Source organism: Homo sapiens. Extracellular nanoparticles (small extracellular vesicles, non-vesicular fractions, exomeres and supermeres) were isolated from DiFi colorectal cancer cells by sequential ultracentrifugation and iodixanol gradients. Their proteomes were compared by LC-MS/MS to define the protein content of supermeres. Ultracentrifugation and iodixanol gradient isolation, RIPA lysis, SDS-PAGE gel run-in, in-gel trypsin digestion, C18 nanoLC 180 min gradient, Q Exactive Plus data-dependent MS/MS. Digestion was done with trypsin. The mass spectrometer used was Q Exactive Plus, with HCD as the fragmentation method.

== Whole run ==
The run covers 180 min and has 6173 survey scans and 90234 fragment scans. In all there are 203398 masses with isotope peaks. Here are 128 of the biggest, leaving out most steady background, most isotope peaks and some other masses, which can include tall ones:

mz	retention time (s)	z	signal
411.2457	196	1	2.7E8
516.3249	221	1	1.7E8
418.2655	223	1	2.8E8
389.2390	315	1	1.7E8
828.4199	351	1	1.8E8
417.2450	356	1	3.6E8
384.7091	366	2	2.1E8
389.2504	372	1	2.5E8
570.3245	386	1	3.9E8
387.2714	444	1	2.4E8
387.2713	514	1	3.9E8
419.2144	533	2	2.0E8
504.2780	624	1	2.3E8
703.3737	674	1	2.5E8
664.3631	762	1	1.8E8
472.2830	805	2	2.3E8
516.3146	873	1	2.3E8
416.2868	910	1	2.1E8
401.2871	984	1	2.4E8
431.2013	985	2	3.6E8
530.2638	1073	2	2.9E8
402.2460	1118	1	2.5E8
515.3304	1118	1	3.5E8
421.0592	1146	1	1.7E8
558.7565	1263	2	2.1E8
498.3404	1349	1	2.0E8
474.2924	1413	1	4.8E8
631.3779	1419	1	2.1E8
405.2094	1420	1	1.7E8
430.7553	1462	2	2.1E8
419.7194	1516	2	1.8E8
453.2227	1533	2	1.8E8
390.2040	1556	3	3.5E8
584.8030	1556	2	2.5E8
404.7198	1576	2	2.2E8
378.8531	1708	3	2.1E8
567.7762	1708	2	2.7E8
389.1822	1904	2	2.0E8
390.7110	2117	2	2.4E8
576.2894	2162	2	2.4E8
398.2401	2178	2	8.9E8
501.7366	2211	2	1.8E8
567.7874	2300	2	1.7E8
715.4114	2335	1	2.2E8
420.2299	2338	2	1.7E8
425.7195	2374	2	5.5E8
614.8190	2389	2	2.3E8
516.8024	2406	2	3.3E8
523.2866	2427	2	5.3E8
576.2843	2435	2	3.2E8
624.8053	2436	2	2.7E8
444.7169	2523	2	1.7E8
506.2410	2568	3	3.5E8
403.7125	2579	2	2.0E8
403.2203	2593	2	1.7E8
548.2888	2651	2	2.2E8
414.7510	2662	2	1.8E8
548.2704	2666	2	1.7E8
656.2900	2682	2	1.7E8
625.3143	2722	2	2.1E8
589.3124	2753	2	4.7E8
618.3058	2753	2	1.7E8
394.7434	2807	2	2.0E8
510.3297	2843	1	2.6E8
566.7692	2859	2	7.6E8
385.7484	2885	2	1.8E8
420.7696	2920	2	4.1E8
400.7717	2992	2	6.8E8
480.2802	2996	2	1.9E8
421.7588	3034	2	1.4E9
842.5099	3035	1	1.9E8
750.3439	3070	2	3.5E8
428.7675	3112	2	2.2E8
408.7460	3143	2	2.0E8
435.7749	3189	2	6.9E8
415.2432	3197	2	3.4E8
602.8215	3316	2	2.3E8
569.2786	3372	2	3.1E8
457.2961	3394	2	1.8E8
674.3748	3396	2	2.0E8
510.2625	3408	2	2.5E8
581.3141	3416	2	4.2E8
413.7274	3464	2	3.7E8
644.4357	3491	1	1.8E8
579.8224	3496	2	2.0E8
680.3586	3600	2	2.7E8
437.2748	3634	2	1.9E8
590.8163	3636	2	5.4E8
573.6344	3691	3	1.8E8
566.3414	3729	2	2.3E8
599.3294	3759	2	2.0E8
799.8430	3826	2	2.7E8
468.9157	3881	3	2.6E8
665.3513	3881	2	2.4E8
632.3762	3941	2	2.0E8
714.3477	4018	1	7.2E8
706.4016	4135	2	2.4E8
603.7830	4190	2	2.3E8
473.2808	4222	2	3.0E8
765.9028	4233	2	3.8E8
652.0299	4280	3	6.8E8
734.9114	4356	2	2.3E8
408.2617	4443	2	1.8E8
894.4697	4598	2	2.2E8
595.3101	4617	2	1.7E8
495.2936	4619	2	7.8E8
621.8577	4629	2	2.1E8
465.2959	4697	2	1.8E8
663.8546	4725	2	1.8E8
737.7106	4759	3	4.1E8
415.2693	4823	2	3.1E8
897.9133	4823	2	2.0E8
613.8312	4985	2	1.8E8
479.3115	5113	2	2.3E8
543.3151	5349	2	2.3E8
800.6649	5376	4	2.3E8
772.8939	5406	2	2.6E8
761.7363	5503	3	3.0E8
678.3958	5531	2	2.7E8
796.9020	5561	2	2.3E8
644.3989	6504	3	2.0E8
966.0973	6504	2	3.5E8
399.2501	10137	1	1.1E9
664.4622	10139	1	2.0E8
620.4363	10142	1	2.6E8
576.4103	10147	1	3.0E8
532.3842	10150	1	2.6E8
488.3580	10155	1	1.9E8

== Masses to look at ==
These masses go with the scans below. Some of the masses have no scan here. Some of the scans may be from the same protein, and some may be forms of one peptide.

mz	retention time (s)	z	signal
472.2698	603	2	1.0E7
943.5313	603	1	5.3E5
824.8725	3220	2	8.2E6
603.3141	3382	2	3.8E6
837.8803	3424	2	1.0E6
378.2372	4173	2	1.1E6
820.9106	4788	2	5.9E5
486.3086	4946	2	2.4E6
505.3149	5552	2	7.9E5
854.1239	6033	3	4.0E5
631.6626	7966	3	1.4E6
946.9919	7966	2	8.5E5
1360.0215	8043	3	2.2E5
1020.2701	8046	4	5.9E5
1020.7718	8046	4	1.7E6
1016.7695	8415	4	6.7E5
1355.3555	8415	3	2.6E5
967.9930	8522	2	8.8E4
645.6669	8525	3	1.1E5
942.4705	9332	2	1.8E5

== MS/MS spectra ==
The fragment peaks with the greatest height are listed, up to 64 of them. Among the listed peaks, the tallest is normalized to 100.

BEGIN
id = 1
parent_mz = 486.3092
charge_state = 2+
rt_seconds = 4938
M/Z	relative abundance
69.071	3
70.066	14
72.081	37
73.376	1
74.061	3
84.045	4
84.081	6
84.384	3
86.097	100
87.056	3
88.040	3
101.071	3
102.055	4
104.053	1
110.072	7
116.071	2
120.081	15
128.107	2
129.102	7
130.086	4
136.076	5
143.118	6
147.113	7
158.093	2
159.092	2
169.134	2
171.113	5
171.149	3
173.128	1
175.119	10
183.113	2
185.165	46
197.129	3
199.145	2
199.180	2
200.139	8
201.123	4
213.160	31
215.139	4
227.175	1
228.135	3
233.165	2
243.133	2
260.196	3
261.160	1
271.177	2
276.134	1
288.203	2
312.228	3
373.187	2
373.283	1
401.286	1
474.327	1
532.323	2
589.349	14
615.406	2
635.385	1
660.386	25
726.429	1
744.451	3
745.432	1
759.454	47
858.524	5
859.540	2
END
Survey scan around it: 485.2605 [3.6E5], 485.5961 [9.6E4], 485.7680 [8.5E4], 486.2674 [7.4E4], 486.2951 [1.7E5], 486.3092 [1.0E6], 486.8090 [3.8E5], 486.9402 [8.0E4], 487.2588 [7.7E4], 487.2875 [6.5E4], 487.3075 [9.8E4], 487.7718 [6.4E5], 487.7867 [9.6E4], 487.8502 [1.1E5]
Best match: IVVAGMLLR
Chance of being right: 0.99
Matched peaks:
- y1+, 175.119
- y2+, 288.203
- y3+, 401.286
- y4+, 532.323
- y5+, 589.349
- y6+, 660.386
- y7+, 759.454
- y8+, 858.524
- b2+, 213.160
- b3+, 312.228
- y1-NH3+, 158.093
- y2-NH3+, 271.177
- a2+, 185.165
- int(VA-CO), 143.118
- int(VA), 171.113
- int(VV-CO), 171.149
- int(VV), 199.145
- int(LL-CO), 199.180
- int(LL), 227.175
- int(VAG), 228.135
- int(AGML), 373.187
- immonium V, 72.081
- immonium L/I, 86.097
- immonium M, 104.053

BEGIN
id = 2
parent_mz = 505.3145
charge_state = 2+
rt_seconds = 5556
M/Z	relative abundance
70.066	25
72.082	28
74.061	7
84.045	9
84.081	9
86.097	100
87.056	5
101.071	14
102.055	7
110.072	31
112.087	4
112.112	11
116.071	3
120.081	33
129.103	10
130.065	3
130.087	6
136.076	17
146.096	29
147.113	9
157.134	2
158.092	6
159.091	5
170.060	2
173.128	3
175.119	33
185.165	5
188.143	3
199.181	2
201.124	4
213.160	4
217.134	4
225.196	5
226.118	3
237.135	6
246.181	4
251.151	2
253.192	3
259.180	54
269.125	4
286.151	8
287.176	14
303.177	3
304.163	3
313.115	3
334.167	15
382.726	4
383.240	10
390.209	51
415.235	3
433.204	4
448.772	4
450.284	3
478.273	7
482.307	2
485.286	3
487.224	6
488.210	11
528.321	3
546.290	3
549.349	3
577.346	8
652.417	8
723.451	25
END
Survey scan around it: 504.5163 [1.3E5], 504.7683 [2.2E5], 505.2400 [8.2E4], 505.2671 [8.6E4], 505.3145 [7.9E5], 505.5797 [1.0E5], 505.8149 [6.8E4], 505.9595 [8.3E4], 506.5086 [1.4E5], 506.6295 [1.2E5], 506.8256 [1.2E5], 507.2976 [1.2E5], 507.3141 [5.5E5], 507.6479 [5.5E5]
Best match: (+26)-LFAGLVHVK
Chance of being right: 0.60
Close rivals: something unlisted, 0.40
Matched peaks:
- y1+, 147.113
- y2+, 246.181
- y3+, 383.240
- y4+, 482.307
- y6+, 652.417
- y7+, 723.451
- b2+, 287.176
- b4+, 415.235
- b5+, 528.321
- b7++, 382.726
- y1-H2O+, 129.103
- y1-NH3+, 130.087
- a1+, 112.112
- a2+, 259.180
- int(LV-CO), 185.165
- int(LV), 213.160
- int(VH), 237.135
- immonium V, 72.082
- immonium K-NH3, 84.081
- immonium L/I, 86.097
- immonium H, 110.072
- immonium F, 120.081

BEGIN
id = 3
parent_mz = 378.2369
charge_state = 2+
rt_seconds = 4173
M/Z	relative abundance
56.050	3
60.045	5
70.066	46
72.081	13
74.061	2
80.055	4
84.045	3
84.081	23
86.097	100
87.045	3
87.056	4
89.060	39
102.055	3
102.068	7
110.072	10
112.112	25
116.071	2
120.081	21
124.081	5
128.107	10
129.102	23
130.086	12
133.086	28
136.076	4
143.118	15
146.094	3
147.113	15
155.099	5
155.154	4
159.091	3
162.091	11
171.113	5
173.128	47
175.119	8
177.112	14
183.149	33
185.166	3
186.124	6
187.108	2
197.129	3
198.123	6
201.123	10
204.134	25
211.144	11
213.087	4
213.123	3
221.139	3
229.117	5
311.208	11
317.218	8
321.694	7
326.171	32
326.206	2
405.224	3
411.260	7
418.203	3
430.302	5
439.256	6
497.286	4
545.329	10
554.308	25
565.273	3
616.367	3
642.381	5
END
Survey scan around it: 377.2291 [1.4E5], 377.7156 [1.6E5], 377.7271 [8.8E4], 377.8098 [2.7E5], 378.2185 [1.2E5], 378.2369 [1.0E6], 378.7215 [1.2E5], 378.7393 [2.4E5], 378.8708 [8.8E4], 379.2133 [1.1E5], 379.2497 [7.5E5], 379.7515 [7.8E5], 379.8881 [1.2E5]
Best match: (+26)-LADLLGK
Chance of being right: 0.90
Matched peaks:
- y1+, 147.113
- y2+, 204.134
- y3+, 317.218
- y4+, 430.302
- y5+, 545.329
- y6+, 616.367
- b2+, 211.144
- b3+, 326.171
- b4+, 439.256
- y1-H2O+, 129.102
- y1-NH3+, 130.086
- y2-H2O+, 186.124
- y2-NH3+, 187.108
- a1+, 112.112
- a2+, 183.149
- a4+, 411.260
- immonium K-NH3, 84.081
- immonium L/I, 86.097

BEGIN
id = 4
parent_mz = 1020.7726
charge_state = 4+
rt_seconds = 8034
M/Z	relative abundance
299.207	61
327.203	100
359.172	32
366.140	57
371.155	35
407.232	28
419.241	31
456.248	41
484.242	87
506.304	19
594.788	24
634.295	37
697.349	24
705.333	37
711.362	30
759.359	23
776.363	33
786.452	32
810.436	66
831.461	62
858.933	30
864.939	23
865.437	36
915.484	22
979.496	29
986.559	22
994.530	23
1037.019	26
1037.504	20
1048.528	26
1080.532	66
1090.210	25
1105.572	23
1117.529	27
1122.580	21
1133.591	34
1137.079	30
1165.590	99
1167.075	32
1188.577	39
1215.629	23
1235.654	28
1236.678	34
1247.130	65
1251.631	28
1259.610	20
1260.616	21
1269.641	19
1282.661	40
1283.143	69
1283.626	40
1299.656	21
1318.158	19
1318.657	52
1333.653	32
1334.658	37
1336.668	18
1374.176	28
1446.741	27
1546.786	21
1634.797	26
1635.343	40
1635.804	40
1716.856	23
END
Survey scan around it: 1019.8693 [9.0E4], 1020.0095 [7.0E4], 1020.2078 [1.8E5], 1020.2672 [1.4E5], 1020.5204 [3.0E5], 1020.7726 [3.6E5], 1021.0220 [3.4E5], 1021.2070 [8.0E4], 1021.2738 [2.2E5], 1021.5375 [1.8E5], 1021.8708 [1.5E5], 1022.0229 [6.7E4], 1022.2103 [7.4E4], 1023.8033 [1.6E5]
Best match: GAVVPDSALPFNFQAAYGLSDQLAQAISDHYPVEVM(ox)LK with an M+2 precursor
Chance of being right: 0.95
Matched peaks:
- y3+, 407.232
- y4+, 506.304
- y7+, 831.461
- y8+, 994.530
- y11+, 1333.653
- y12+, 1446.741
- y15+, 1716.856
- y15++, 858.933
- y16++, 915.484
- y17++, 979.496
- y18++, 1037.019
- y19++, 1080.532
- y20++, 1137.079
- y21++, 1165.590
- y22++, 1247.130
- y23++, 1282.661
- y24++, 1318.158
- y29++, 1634.797
- y29+++, 1090.210
- b4+, 327.203
- b8+, 697.349
- b9+, 810.436
- y11-CH4SO+, 1269.641
- y21-CH4SO++, 1133.591
- a4+, 299.207
- int(PFN), 359.172
- int(PDSA), 371.155
- int(PDSAL), 484.242
- int(PFNFQ), 634.295
- int(PFNFQA), 705.333
- y24++ 13C, 1318.657
- y11+ 13C, 1334.658

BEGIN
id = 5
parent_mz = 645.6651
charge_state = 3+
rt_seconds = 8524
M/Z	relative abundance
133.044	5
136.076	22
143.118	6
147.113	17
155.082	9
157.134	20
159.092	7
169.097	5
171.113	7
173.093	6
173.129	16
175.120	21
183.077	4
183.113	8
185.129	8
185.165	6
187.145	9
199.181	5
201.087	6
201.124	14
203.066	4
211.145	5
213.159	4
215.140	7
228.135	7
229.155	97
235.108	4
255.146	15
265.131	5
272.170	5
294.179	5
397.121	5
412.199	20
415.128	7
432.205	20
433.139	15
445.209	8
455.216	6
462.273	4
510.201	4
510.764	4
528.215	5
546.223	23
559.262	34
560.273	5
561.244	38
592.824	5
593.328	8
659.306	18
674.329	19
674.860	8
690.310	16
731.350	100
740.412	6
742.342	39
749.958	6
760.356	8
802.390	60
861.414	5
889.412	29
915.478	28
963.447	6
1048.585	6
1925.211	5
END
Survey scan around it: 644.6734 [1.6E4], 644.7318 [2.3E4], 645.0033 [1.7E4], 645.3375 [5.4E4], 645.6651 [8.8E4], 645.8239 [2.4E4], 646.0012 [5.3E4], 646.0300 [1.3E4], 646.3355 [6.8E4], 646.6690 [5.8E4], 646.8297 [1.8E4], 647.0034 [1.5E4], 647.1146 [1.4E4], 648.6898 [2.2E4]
Best match: (ac)-ETC(cam)LITFLLAGIEC(cam)PR
Chance of being right: 0.85
Close rivals: something unlisted, 0.15
Matched peaks:
- y1+, 175.120
- y2+, 272.170
- y3+, 432.205
- y4+, 561.244
- y5+, 674.329
- y6+, 731.350
- y7+, 802.390
- y8+, 915.478
- b3+, 433.139
- b4+, 546.223
- b5+, 659.306
- b6+, 760.356
- y2-NH3+, 255.146
- b3-H2O+, 415.128
- b4-H2O+, 528.215
- b6-H2O+, 742.342
- b7-H2O+, 889.412
- int(GI-CO), 143.118
- int(LA-CO), 157.134
- int(GI), 171.113
- int(LA), 185.129
- int(IT-CO), 187.145
- int(IT), 215.140
- immonium C(cam), 133.044

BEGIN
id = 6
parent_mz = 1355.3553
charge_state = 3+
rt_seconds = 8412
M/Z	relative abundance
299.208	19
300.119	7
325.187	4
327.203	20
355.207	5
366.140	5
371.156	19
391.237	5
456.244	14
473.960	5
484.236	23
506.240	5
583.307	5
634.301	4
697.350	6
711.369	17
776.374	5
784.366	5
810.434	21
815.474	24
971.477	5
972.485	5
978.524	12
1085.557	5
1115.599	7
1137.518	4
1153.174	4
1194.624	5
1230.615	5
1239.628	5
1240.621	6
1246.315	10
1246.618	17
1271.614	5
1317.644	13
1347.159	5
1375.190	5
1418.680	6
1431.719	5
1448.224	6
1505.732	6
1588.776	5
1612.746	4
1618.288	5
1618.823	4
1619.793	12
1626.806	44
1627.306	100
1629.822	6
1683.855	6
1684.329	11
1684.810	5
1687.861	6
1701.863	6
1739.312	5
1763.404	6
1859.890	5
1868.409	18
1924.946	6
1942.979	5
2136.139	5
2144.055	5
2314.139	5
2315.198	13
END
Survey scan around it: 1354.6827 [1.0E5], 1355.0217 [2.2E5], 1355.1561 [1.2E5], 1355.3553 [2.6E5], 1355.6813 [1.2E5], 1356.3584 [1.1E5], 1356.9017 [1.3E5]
Best match: GAVVPDSALPFNFQAAYGLSDQLAQAISDHYPVEVMLK with an M+2 precursor
Chance of being right: 0.85
Close rivals: something unlisted, 0.15
Matched peaks:
- y3+, 391.237
- y7+, 815.474
- y8+, 978.524
- y9+, 1115.599
- y10+, 1230.615
- y11+, 1317.644
- y14+, 1629.822
- y19+, 2144.055
- y21+, 2314.139
- y29++, 1626.806
- y34++, 1868.409
- b4+, 327.203
- b8+, 697.350
- b9+, 810.434
- y15-NH3+, 1683.855
- y17-NH3+, 1924.946
- y29-NH3++, 1618.288
- y34-NH3++, 1859.890
- a4+, 299.208
- int(PDS), 300.119
- int(PDSA), 371.156
- int(PDSAL), 484.236
- int(PFNF), 506.240
- int(PFNFQ), 634.301
- y29++ 13C, 1627.306

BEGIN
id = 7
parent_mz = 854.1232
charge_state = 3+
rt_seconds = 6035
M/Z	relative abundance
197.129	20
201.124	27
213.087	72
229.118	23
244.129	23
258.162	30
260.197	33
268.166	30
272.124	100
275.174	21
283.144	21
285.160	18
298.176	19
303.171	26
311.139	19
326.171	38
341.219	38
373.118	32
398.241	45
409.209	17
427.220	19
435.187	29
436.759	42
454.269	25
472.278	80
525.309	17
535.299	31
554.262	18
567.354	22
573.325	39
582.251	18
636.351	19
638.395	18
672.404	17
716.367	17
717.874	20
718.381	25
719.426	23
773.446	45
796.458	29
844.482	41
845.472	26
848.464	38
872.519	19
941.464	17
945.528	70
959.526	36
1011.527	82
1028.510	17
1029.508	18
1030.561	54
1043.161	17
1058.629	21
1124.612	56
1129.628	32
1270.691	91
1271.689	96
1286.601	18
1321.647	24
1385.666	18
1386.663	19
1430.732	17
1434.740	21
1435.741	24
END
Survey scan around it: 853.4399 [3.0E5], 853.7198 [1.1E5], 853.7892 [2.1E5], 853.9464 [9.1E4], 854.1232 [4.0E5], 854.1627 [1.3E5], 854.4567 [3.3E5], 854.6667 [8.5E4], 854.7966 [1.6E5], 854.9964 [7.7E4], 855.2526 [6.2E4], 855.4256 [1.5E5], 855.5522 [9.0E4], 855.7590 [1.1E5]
Best match: none found

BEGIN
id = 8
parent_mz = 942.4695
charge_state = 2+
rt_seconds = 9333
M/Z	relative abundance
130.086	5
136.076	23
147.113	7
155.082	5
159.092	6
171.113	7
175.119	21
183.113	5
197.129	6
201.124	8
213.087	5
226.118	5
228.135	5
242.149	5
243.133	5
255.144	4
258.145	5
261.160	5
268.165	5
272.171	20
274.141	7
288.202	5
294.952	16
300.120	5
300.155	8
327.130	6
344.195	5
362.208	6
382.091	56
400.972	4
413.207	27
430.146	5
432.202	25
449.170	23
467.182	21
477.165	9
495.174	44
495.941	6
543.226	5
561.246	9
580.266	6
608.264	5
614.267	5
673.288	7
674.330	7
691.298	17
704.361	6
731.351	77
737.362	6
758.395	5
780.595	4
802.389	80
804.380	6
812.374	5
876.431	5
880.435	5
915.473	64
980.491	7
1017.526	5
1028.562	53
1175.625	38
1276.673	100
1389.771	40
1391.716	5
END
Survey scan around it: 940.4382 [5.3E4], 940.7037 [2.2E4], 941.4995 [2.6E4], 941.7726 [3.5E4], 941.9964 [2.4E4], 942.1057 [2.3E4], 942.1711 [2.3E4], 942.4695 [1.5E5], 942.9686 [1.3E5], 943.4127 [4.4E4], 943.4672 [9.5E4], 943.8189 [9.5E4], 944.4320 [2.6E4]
Relative to scan 5, the neutral mass is about 51.05 Da lighter. The peaks in common include that scan's y1+, y2+, y3+, y4+, y5+, y6+, y7+ and y8+. Moved by the same mass: that scan's b3+ to 382.091, b4+ to 495.174, b5+ to 608.264.
Best match: ETC(triox)LITFLLAGIEC(cam)PR
Chance of being right: 0.90
Matched peaks:
- y1+, 175.119
- y2+, 272.171
- y3+, 432.202
- y4+, 561.246
- y5+, 674.330
- y6+, 731.351
- y7+, 802.389
- y8+, 915.473
- y9+, 1028.562
- y10+, 1175.625
- y11+, 1276.673
- b3+, 382.091
- b4+, 495.174
- b5+, 608.264
- y2-NH3+, 255.144
- b2-H2O+, 213.087
- b4-H2O+, 477.165
- b6-H2O+, 691.298
- a4+, 467.182
- a5+, 580.266
- int(GI), 171.113
- int(LAG), 242.149
- int(IE), 243.133
- int(FL), 261.160
- int(GIE), 300.155
- int(ITF-H2O), 344.195
- int(ITF), 362.208

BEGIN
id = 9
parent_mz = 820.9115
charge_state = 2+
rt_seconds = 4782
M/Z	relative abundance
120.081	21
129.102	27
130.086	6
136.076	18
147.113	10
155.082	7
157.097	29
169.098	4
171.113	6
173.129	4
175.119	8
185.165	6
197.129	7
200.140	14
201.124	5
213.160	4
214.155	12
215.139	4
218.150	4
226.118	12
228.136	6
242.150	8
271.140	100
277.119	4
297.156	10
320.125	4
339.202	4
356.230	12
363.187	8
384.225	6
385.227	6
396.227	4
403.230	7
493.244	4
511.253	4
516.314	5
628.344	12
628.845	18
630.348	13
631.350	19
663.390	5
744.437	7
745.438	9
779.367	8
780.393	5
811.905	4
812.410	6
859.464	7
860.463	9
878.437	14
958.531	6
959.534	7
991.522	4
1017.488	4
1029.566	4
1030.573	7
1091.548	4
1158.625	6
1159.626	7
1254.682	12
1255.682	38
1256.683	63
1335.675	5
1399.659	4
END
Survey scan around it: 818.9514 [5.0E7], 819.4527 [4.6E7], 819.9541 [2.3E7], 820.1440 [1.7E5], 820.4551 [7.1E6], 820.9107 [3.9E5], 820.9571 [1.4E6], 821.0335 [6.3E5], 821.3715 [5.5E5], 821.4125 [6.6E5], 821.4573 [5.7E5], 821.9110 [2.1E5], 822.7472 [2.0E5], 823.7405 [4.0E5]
Best match: QIFGDQALM(ox)RPTTF
Chance of being right: 0.45
Close rivals: something unlisted, 0.55
Matched peaks:
- y12+, 1399.659
- b2+, 242.150
- y12-CH4SO+, 1335.675
- a2+, 214.155
- prec-H2O++, 811.905
- prec-NH3++, 812.410
- immonium F, 120.081

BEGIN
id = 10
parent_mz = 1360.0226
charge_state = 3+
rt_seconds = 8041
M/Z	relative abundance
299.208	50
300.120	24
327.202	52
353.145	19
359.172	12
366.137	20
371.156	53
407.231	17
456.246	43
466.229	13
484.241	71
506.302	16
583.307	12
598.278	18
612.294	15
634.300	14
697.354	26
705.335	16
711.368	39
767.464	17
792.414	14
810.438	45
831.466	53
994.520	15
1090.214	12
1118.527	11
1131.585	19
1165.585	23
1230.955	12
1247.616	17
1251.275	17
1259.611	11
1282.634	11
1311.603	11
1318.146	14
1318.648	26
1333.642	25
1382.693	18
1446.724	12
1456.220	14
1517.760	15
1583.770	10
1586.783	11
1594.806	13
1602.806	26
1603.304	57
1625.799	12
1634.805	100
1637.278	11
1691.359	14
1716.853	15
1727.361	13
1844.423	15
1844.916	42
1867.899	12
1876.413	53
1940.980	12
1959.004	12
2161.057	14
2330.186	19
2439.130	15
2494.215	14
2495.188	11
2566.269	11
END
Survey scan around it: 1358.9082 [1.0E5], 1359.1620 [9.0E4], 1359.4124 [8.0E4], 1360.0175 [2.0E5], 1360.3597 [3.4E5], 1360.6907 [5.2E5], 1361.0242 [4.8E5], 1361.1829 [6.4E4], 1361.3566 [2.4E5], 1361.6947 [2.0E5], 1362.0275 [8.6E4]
Best match: GAVVPDSALPFNFQAAYGLSDQLAQAISDHYPVEVM(ox)LK
Chance of being right: 0.90
Matched peaks:
- y3+, 407.231
- y4+, 506.302
- y7+, 831.466
- y8+, 994.520
- y9+, 1131.585
- y11+, 1333.642
- y12+, 1446.724
- y13+, 1517.760
- y15+, 1716.853
- y21+, 2330.186
- y21++, 1165.585
- y23++, 1282.634
- y24++, 1318.146
- y29++, 1634.805
- y30++, 1691.359
- y34++, 1876.413
- b4+, 327.202
- b8+, 697.354
- b9+, 810.438
- y7-CH4SO+, 767.464
- y17-NH3+, 1940.980
- y29-CH4SO++, 1602.806
- y29-H2O++, 1625.799
- y34-CH4SO++, 1844.423
- y34-NH3++, 1867.899
- b9-H2O+, 792.414
- a4+, 299.208
- int(PDS), 300.120
- int(PFN), 359.172
- int(PDSA), 371.156
- int(PDSAL), 484.241
- int(PFNFQ), 634.300
- int(PFNFQA), 705.335
- y24++ 13C, 1318.648
- y29-CH4SO++ 13C, 1603.304
- y34-CH4SO++ 13C, 1844.916

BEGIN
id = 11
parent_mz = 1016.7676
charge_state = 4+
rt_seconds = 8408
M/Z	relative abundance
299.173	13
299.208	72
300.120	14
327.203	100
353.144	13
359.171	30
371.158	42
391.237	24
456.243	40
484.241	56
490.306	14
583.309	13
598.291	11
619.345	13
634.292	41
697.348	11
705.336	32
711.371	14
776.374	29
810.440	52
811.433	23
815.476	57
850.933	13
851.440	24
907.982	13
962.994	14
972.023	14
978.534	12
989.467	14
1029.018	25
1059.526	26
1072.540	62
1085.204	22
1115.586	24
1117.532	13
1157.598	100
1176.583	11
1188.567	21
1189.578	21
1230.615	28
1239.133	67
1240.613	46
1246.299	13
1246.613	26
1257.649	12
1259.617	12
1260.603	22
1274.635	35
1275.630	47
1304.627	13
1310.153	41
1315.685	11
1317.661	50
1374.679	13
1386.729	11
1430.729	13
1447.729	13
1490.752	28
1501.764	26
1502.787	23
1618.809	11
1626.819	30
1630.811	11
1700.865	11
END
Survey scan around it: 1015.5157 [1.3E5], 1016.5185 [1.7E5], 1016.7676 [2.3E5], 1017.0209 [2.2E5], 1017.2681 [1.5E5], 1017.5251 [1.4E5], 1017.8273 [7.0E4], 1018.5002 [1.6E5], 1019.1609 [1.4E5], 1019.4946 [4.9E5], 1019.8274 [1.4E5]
Best match: GAVVPDSALPFNFQAAYGLSDQLAQAISDHYPVEVMLK with an M+2 precursor
Chance of being right: 0.80
Close rivals: GAVVPDSALPFN(deam)FQAAYGLSDQLAQAISDHYPVEVMLK with an M+1 precursor, 0.15; GAVVPDSALPFNFQ(deam)AAYGLSDQLAQAISDHYPVEVMLK with an M+1 precursor, 0.05
Either deamidation, or the instrument picked a heavier isotope.
Matched peaks (first sequence):
- y3+, 391.237
- y4+, 490.306
- y5+, 619.345
- y7+, 815.476
- y8+, 978.534
- y9+, 1115.586
- y10+, 1230.615
- y11+, 1317.661
- y12+, 1430.729
- y13+, 1501.764
- y15+, 1700.865
- y15++, 850.933
- y18++, 1029.018
- y19++, 1072.540
- y21++, 1157.598
- y22++, 1239.133
- y23++, 1274.635
- y24++, 1310.153
- y26++, 1447.729
- y29++, 1626.819
- b4+, 327.203
- b8+, 697.348
- b9+, 810.440
- b13+, 1315.685
- y17-NH3++, 962.994
- a4+, 299.208
- int(PDS), 300.120
- int(PFN), 359.171
- int(PDSA), 371.158
- int(PDSAL), 484.241
- int(PFNFQA), 705.336
- y15++ 13C, 851.440

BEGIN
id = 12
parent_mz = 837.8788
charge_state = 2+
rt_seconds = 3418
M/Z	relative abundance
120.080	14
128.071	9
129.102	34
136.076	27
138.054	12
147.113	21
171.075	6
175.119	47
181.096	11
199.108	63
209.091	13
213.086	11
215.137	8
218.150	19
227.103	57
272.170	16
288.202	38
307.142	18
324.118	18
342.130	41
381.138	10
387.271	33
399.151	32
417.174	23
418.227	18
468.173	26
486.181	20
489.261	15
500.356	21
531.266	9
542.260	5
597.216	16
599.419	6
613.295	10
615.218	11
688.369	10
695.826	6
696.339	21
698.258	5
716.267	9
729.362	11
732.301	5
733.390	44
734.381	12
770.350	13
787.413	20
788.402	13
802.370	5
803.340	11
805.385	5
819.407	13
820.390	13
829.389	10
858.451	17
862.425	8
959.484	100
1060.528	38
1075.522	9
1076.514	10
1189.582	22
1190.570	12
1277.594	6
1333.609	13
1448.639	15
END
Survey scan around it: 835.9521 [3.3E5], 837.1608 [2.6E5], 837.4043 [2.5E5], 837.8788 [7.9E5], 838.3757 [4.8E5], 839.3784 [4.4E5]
Best match: (+26)-EADGSETPEPFAAEAK
Chance of being right: 0.75
Close rivals: something unlisted, 0.25
Matched peaks:
- y1+, 147.113
- y2+, 218.150
- y4+, 418.227
- y5+, 489.261
- y7+, 733.390
- y8+, 862.425
- y9+, 959.484
- y10+, 1060.528
- y11+, 1189.582
- y13+, 1333.609
- y14+, 1448.639
- b2+, 227.103
- b3+, 342.130
- b4+, 399.151
- b5+, 486.181
- b6+, 615.218
- b7+, 716.267
- y1-H2O+, 129.102
- b2-H2O+, 209.091
- b3-H2O+, 324.118
- b4-H2O+, 381.138
- b5-H2O+, 468.173
- b6-H2O+, 597.216
- b7-H2O+, 698.258
- a1+, 128.071
- a2+, 199.108
- int(PEPFA), 542.260
- int(PEPFAA), 613.295
- immonium F, 120.080

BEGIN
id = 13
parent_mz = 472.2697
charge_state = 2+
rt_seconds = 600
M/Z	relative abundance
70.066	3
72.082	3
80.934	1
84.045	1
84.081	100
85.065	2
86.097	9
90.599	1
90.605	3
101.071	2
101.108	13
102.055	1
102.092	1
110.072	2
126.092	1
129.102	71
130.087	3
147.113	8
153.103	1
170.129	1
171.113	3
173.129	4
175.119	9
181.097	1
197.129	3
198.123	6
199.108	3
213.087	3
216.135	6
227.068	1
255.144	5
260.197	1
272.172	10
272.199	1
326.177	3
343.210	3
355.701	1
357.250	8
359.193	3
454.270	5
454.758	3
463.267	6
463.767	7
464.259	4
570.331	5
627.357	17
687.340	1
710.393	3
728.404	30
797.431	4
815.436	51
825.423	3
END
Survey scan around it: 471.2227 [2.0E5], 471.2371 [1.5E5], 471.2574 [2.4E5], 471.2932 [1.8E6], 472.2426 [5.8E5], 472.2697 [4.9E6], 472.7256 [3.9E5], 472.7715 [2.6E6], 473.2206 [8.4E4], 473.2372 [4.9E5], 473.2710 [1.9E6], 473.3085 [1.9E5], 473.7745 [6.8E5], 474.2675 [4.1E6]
Best match: KSTIETHK
Chance of being right: 0.90
Matched peaks:
- y1+, 147.113
- y5+, 627.357
- y6+, 728.404
- y7+, 815.436
- b2+, 216.135
- b7+, 797.431
- y1-H2O+, 129.102
- y1-NH3+, 130.087
- y6-H2O+, 710.393
- y6-H2O++, 355.701
- b2-H2O+, 198.123
- b2-NH3+, 199.108
- a1+, 101.108
- prec-H2O++, 463.267
- immonium E-H2O, 84.045
- immonium K-NH3, 84.081
- immonium L/I, 86.097
- immonium E, 102.055
- immonium H, 110.072
- prec-H2O++ 13C, 463.767

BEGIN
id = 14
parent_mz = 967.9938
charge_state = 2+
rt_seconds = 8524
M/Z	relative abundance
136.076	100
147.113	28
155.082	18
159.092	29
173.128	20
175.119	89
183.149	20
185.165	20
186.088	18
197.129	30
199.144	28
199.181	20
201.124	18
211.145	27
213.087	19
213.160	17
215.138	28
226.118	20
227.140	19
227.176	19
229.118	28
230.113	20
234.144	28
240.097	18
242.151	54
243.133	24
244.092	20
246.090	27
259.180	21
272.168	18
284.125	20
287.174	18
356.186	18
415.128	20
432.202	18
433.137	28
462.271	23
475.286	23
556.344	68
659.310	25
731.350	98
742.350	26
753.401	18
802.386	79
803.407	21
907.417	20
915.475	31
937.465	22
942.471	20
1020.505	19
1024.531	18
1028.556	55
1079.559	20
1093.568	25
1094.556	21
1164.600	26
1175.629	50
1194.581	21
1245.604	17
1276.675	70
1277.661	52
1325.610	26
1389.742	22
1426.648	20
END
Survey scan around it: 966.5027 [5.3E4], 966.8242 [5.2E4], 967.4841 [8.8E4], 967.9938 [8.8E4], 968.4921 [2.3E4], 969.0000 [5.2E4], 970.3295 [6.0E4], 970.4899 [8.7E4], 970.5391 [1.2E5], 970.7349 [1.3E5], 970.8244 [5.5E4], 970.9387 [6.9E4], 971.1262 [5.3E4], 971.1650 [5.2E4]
The same neutral mass as scan 5, in a different charge state and at about the same time. Shared peaks include scan 5's b3+, b5+, y1+, y2+, y3+, y6+, y7+ and y8+.
Best match: (ac)-ETC(cam)LITFLLAGIEC(cam)PR
Chance of being right: 0.80
Close rivals: something unlisted, 0.20
Matched peaks:
- y1+, 175.119
- y2+, 272.168
- y3+, 432.202
- y6+, 731.350
- y7+, 802.386
- y8+, 915.475
- y9+, 1028.556
- y10+, 1175.629
- y11+, 1276.675
- y12+, 1389.742
- b3+, 433.137
- b5+, 659.310
- b7+, 907.417
- b8+, 1020.505
- b3-H2O+, 415.128
- b6-H2O+, 742.350
- int(LAG), 242.151

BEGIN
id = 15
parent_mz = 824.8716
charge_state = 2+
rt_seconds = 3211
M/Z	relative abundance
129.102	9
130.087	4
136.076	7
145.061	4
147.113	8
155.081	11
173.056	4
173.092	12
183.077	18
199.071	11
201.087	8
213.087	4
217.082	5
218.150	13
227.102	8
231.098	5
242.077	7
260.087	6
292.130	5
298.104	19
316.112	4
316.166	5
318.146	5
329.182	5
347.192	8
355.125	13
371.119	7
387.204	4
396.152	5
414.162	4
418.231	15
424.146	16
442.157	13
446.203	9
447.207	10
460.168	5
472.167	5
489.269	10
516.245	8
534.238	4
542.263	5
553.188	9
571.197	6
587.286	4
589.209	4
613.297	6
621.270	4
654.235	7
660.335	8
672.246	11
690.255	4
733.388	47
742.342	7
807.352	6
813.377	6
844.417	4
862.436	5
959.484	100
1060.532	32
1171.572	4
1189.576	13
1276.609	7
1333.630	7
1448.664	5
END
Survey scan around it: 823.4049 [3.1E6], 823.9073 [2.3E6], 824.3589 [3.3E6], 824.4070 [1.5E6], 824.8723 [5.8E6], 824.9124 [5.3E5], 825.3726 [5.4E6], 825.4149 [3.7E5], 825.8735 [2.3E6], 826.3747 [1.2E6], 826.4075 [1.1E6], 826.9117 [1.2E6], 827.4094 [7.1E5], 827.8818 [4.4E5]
Best match: EADGSETPEPFAAEAK
Chance of being right: 0.99
Matched peaks:
- y1+, 147.113
- y2+, 218.150
- y3+, 347.192
- y4+, 418.231
- y5+, 489.269
- y7+, 733.388
- y8+, 862.436
- y9+, 959.484
- y10+, 1060.532
- y11+, 1189.576
- y12+, 1276.609
- y13+, 1333.630
- y14+, 1448.664
- b2+, 201.087
- b3+, 316.112
- b5+, 460.168
- b6+, 589.209
- b7+, 690.255
- y1-H2O+, 129.102
- y1-NH3+, 130.087
- y3-H2O+, 329.182
- y8-H2O+, 844.417
- y11-H2O+, 1171.572
- b2-H2O+, 183.077
- b3-H2O+, 298.104
- b4-H2O+, 355.125
- b5-H2O+, 442.157
- b6-H2O+, 571.197
- b7-H2O+, 672.246
- a2+, 173.092
- int(GS), 145.061
- int(DG), 173.056
- int(SE-H2O), 199.071
- int(ET-H2O), 213.087
- int(SE), 217.082
- int(PE), 227.102
- int(ET), 231.098
- int(DGS-H2O), 242.077
- int(DGS), 260.087
- int(PFA), 316.166
- int(PFAA), 387.204
- int(PFAAE), 516.245
- int(PEPFA), 542.263
- int(PFAAEA), 587.286
- int(PEPFAA), 613.297

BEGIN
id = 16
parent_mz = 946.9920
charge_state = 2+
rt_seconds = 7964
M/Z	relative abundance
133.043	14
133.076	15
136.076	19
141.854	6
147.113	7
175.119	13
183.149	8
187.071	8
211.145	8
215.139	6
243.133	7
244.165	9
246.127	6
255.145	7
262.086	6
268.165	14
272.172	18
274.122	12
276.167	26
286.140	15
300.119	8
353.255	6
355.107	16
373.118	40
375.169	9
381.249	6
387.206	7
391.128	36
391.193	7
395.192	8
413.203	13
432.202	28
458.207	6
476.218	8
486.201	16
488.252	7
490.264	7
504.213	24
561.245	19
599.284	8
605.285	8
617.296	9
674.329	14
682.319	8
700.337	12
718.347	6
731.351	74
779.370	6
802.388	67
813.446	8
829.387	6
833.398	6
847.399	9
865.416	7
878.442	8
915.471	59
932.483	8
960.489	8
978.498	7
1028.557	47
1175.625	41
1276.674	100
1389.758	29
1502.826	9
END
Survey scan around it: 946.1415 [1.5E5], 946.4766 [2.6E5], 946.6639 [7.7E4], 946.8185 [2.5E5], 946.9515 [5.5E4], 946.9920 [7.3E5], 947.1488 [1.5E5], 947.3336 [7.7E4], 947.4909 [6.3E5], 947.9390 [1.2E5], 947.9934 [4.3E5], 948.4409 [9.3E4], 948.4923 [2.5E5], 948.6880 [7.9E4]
Against scan 8, the neutral mass is about 9.04 Da heavier. The peaks in common include that scan's y4+, y5+, y6+, y7+, y8+, y9+, y10+ and y11+. Shifted by that mass: scan 8's b3+ to 391.128, b4+ to 504.213, b5+ to 617.296.
Best match: ETC(cam)LITFLLAGIEC(cam)PR
Chance of being right: 0.99
Matched peaks:
- y1+, 175.119
- y2+, 272.172
- y3+, 432.202
- y4+, 561.245
- y5+, 674.329
- y6+, 731.351
- y7+, 802.388
- y8+, 915.471
- y9+, 1028.557
- y10+, 1175.625
- y11+, 1276.674
- y12+, 1389.758
- b3+, 391.128
- b4+, 504.213
- b5+, 617.296
- b6+, 718.347
- b7+, 865.416
- b8+, 978.498
- y2-NH3+, 255.145
- b3-H2O+, 373.118
- b4-H2O+, 486.201
- b5-H2O+, 599.284
- b6-H2O+, 700.337
- b7-H2O+, 847.399
- b8-H2O+, 960.489
- a4+, 476.218
- int(IT), 215.139
- int(IE), 243.133
- int(C(cam)L-CO), 246.127
- int(TC(cam)), 262.086
- int(C(cam)L), 274.122
- int(TC(cam)L), 375.169
- int(C(cam)LI), 387.206
- int(TC(cam)LI), 488.252
- immonium C(cam), 133.043

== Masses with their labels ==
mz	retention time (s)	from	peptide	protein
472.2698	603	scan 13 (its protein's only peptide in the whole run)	KSTIETHK	ZNF611 (rests on one peptide)
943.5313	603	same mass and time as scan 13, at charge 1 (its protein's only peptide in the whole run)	KSTIETHK	ZNF611 (rests on one peptide)
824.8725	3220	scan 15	EADGSETPEPFAAEAK	SND1
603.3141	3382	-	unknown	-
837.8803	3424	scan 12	(+26)-EADGSETPEPFAAEAK (uncertain)	SND1, if the peptide is right
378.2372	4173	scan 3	(+26)-LADLLGK	DYNC1H1
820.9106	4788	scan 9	QIFGDQALM(ox)RPTTF (only a guess)	RMC1, if the peptide is right
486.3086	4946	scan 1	IVVAGMLLR	DNASE1
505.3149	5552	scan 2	(+26)-LFAGLVHVK (uncertain)	CRYL1, if the peptide is right
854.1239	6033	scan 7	unknown	-
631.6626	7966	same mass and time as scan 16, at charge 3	ETC(cam)LITFLLAGIEC(cam)PR	SND1
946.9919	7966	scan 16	ETC(cam)LITFLLAGIEC(cam)PR	SND1
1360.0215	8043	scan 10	GAVVPDSALPFNFQAAYGLSDQLAQAISDHYPVEVM(ox)LK	DNASE1
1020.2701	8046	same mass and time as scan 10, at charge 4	GAVVPDSALPFNFQAAYGLSDQLAQAISDHYPVEVM(ox)LK	DNASE1
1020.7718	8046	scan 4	GAVVPDSALPFNFQAAYGLSDQLAQAISDHYPVEVM(ox)LK with an M+2 precursor	DNASE1
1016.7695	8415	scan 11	GAVVPDSALPFNFQAAYGLSDQLAQAISDHYPVEVMLK with an M+2 precursor (uncertain)	DNASE1
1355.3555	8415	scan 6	GAVVPDSALPFNFQAAYGLSDQLAQAISDHYPVEVMLK with an M+2 precursor	DNASE1
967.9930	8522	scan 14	(ac)-ETC(cam)LITFLLAGIEC(cam)PR (uncertain)	SND1, if the peptide is right
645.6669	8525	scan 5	(ac)-ETC(cam)LITFLLAGIEC(cam)PR	SND1
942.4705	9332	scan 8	ETC(triox)LITFLLAGIEC(cam)PR	SND1

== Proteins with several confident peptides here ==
- Scans 1, 4, 6, 10 and 11: 2 peptides of Deoxyribonuclease-1 (DNASE1, P24855). These scans cover residues 236-282 of its 282 residues.
- Scans 5, 8, 15 and 16: 2 peptides of Staphylococcal nuclease domain-containing protein 1 (SND1, Q7KZF4). These scans cover residues 234-249 and 547-562 of its 910 residues. Scans 12 and 14 may belong here too.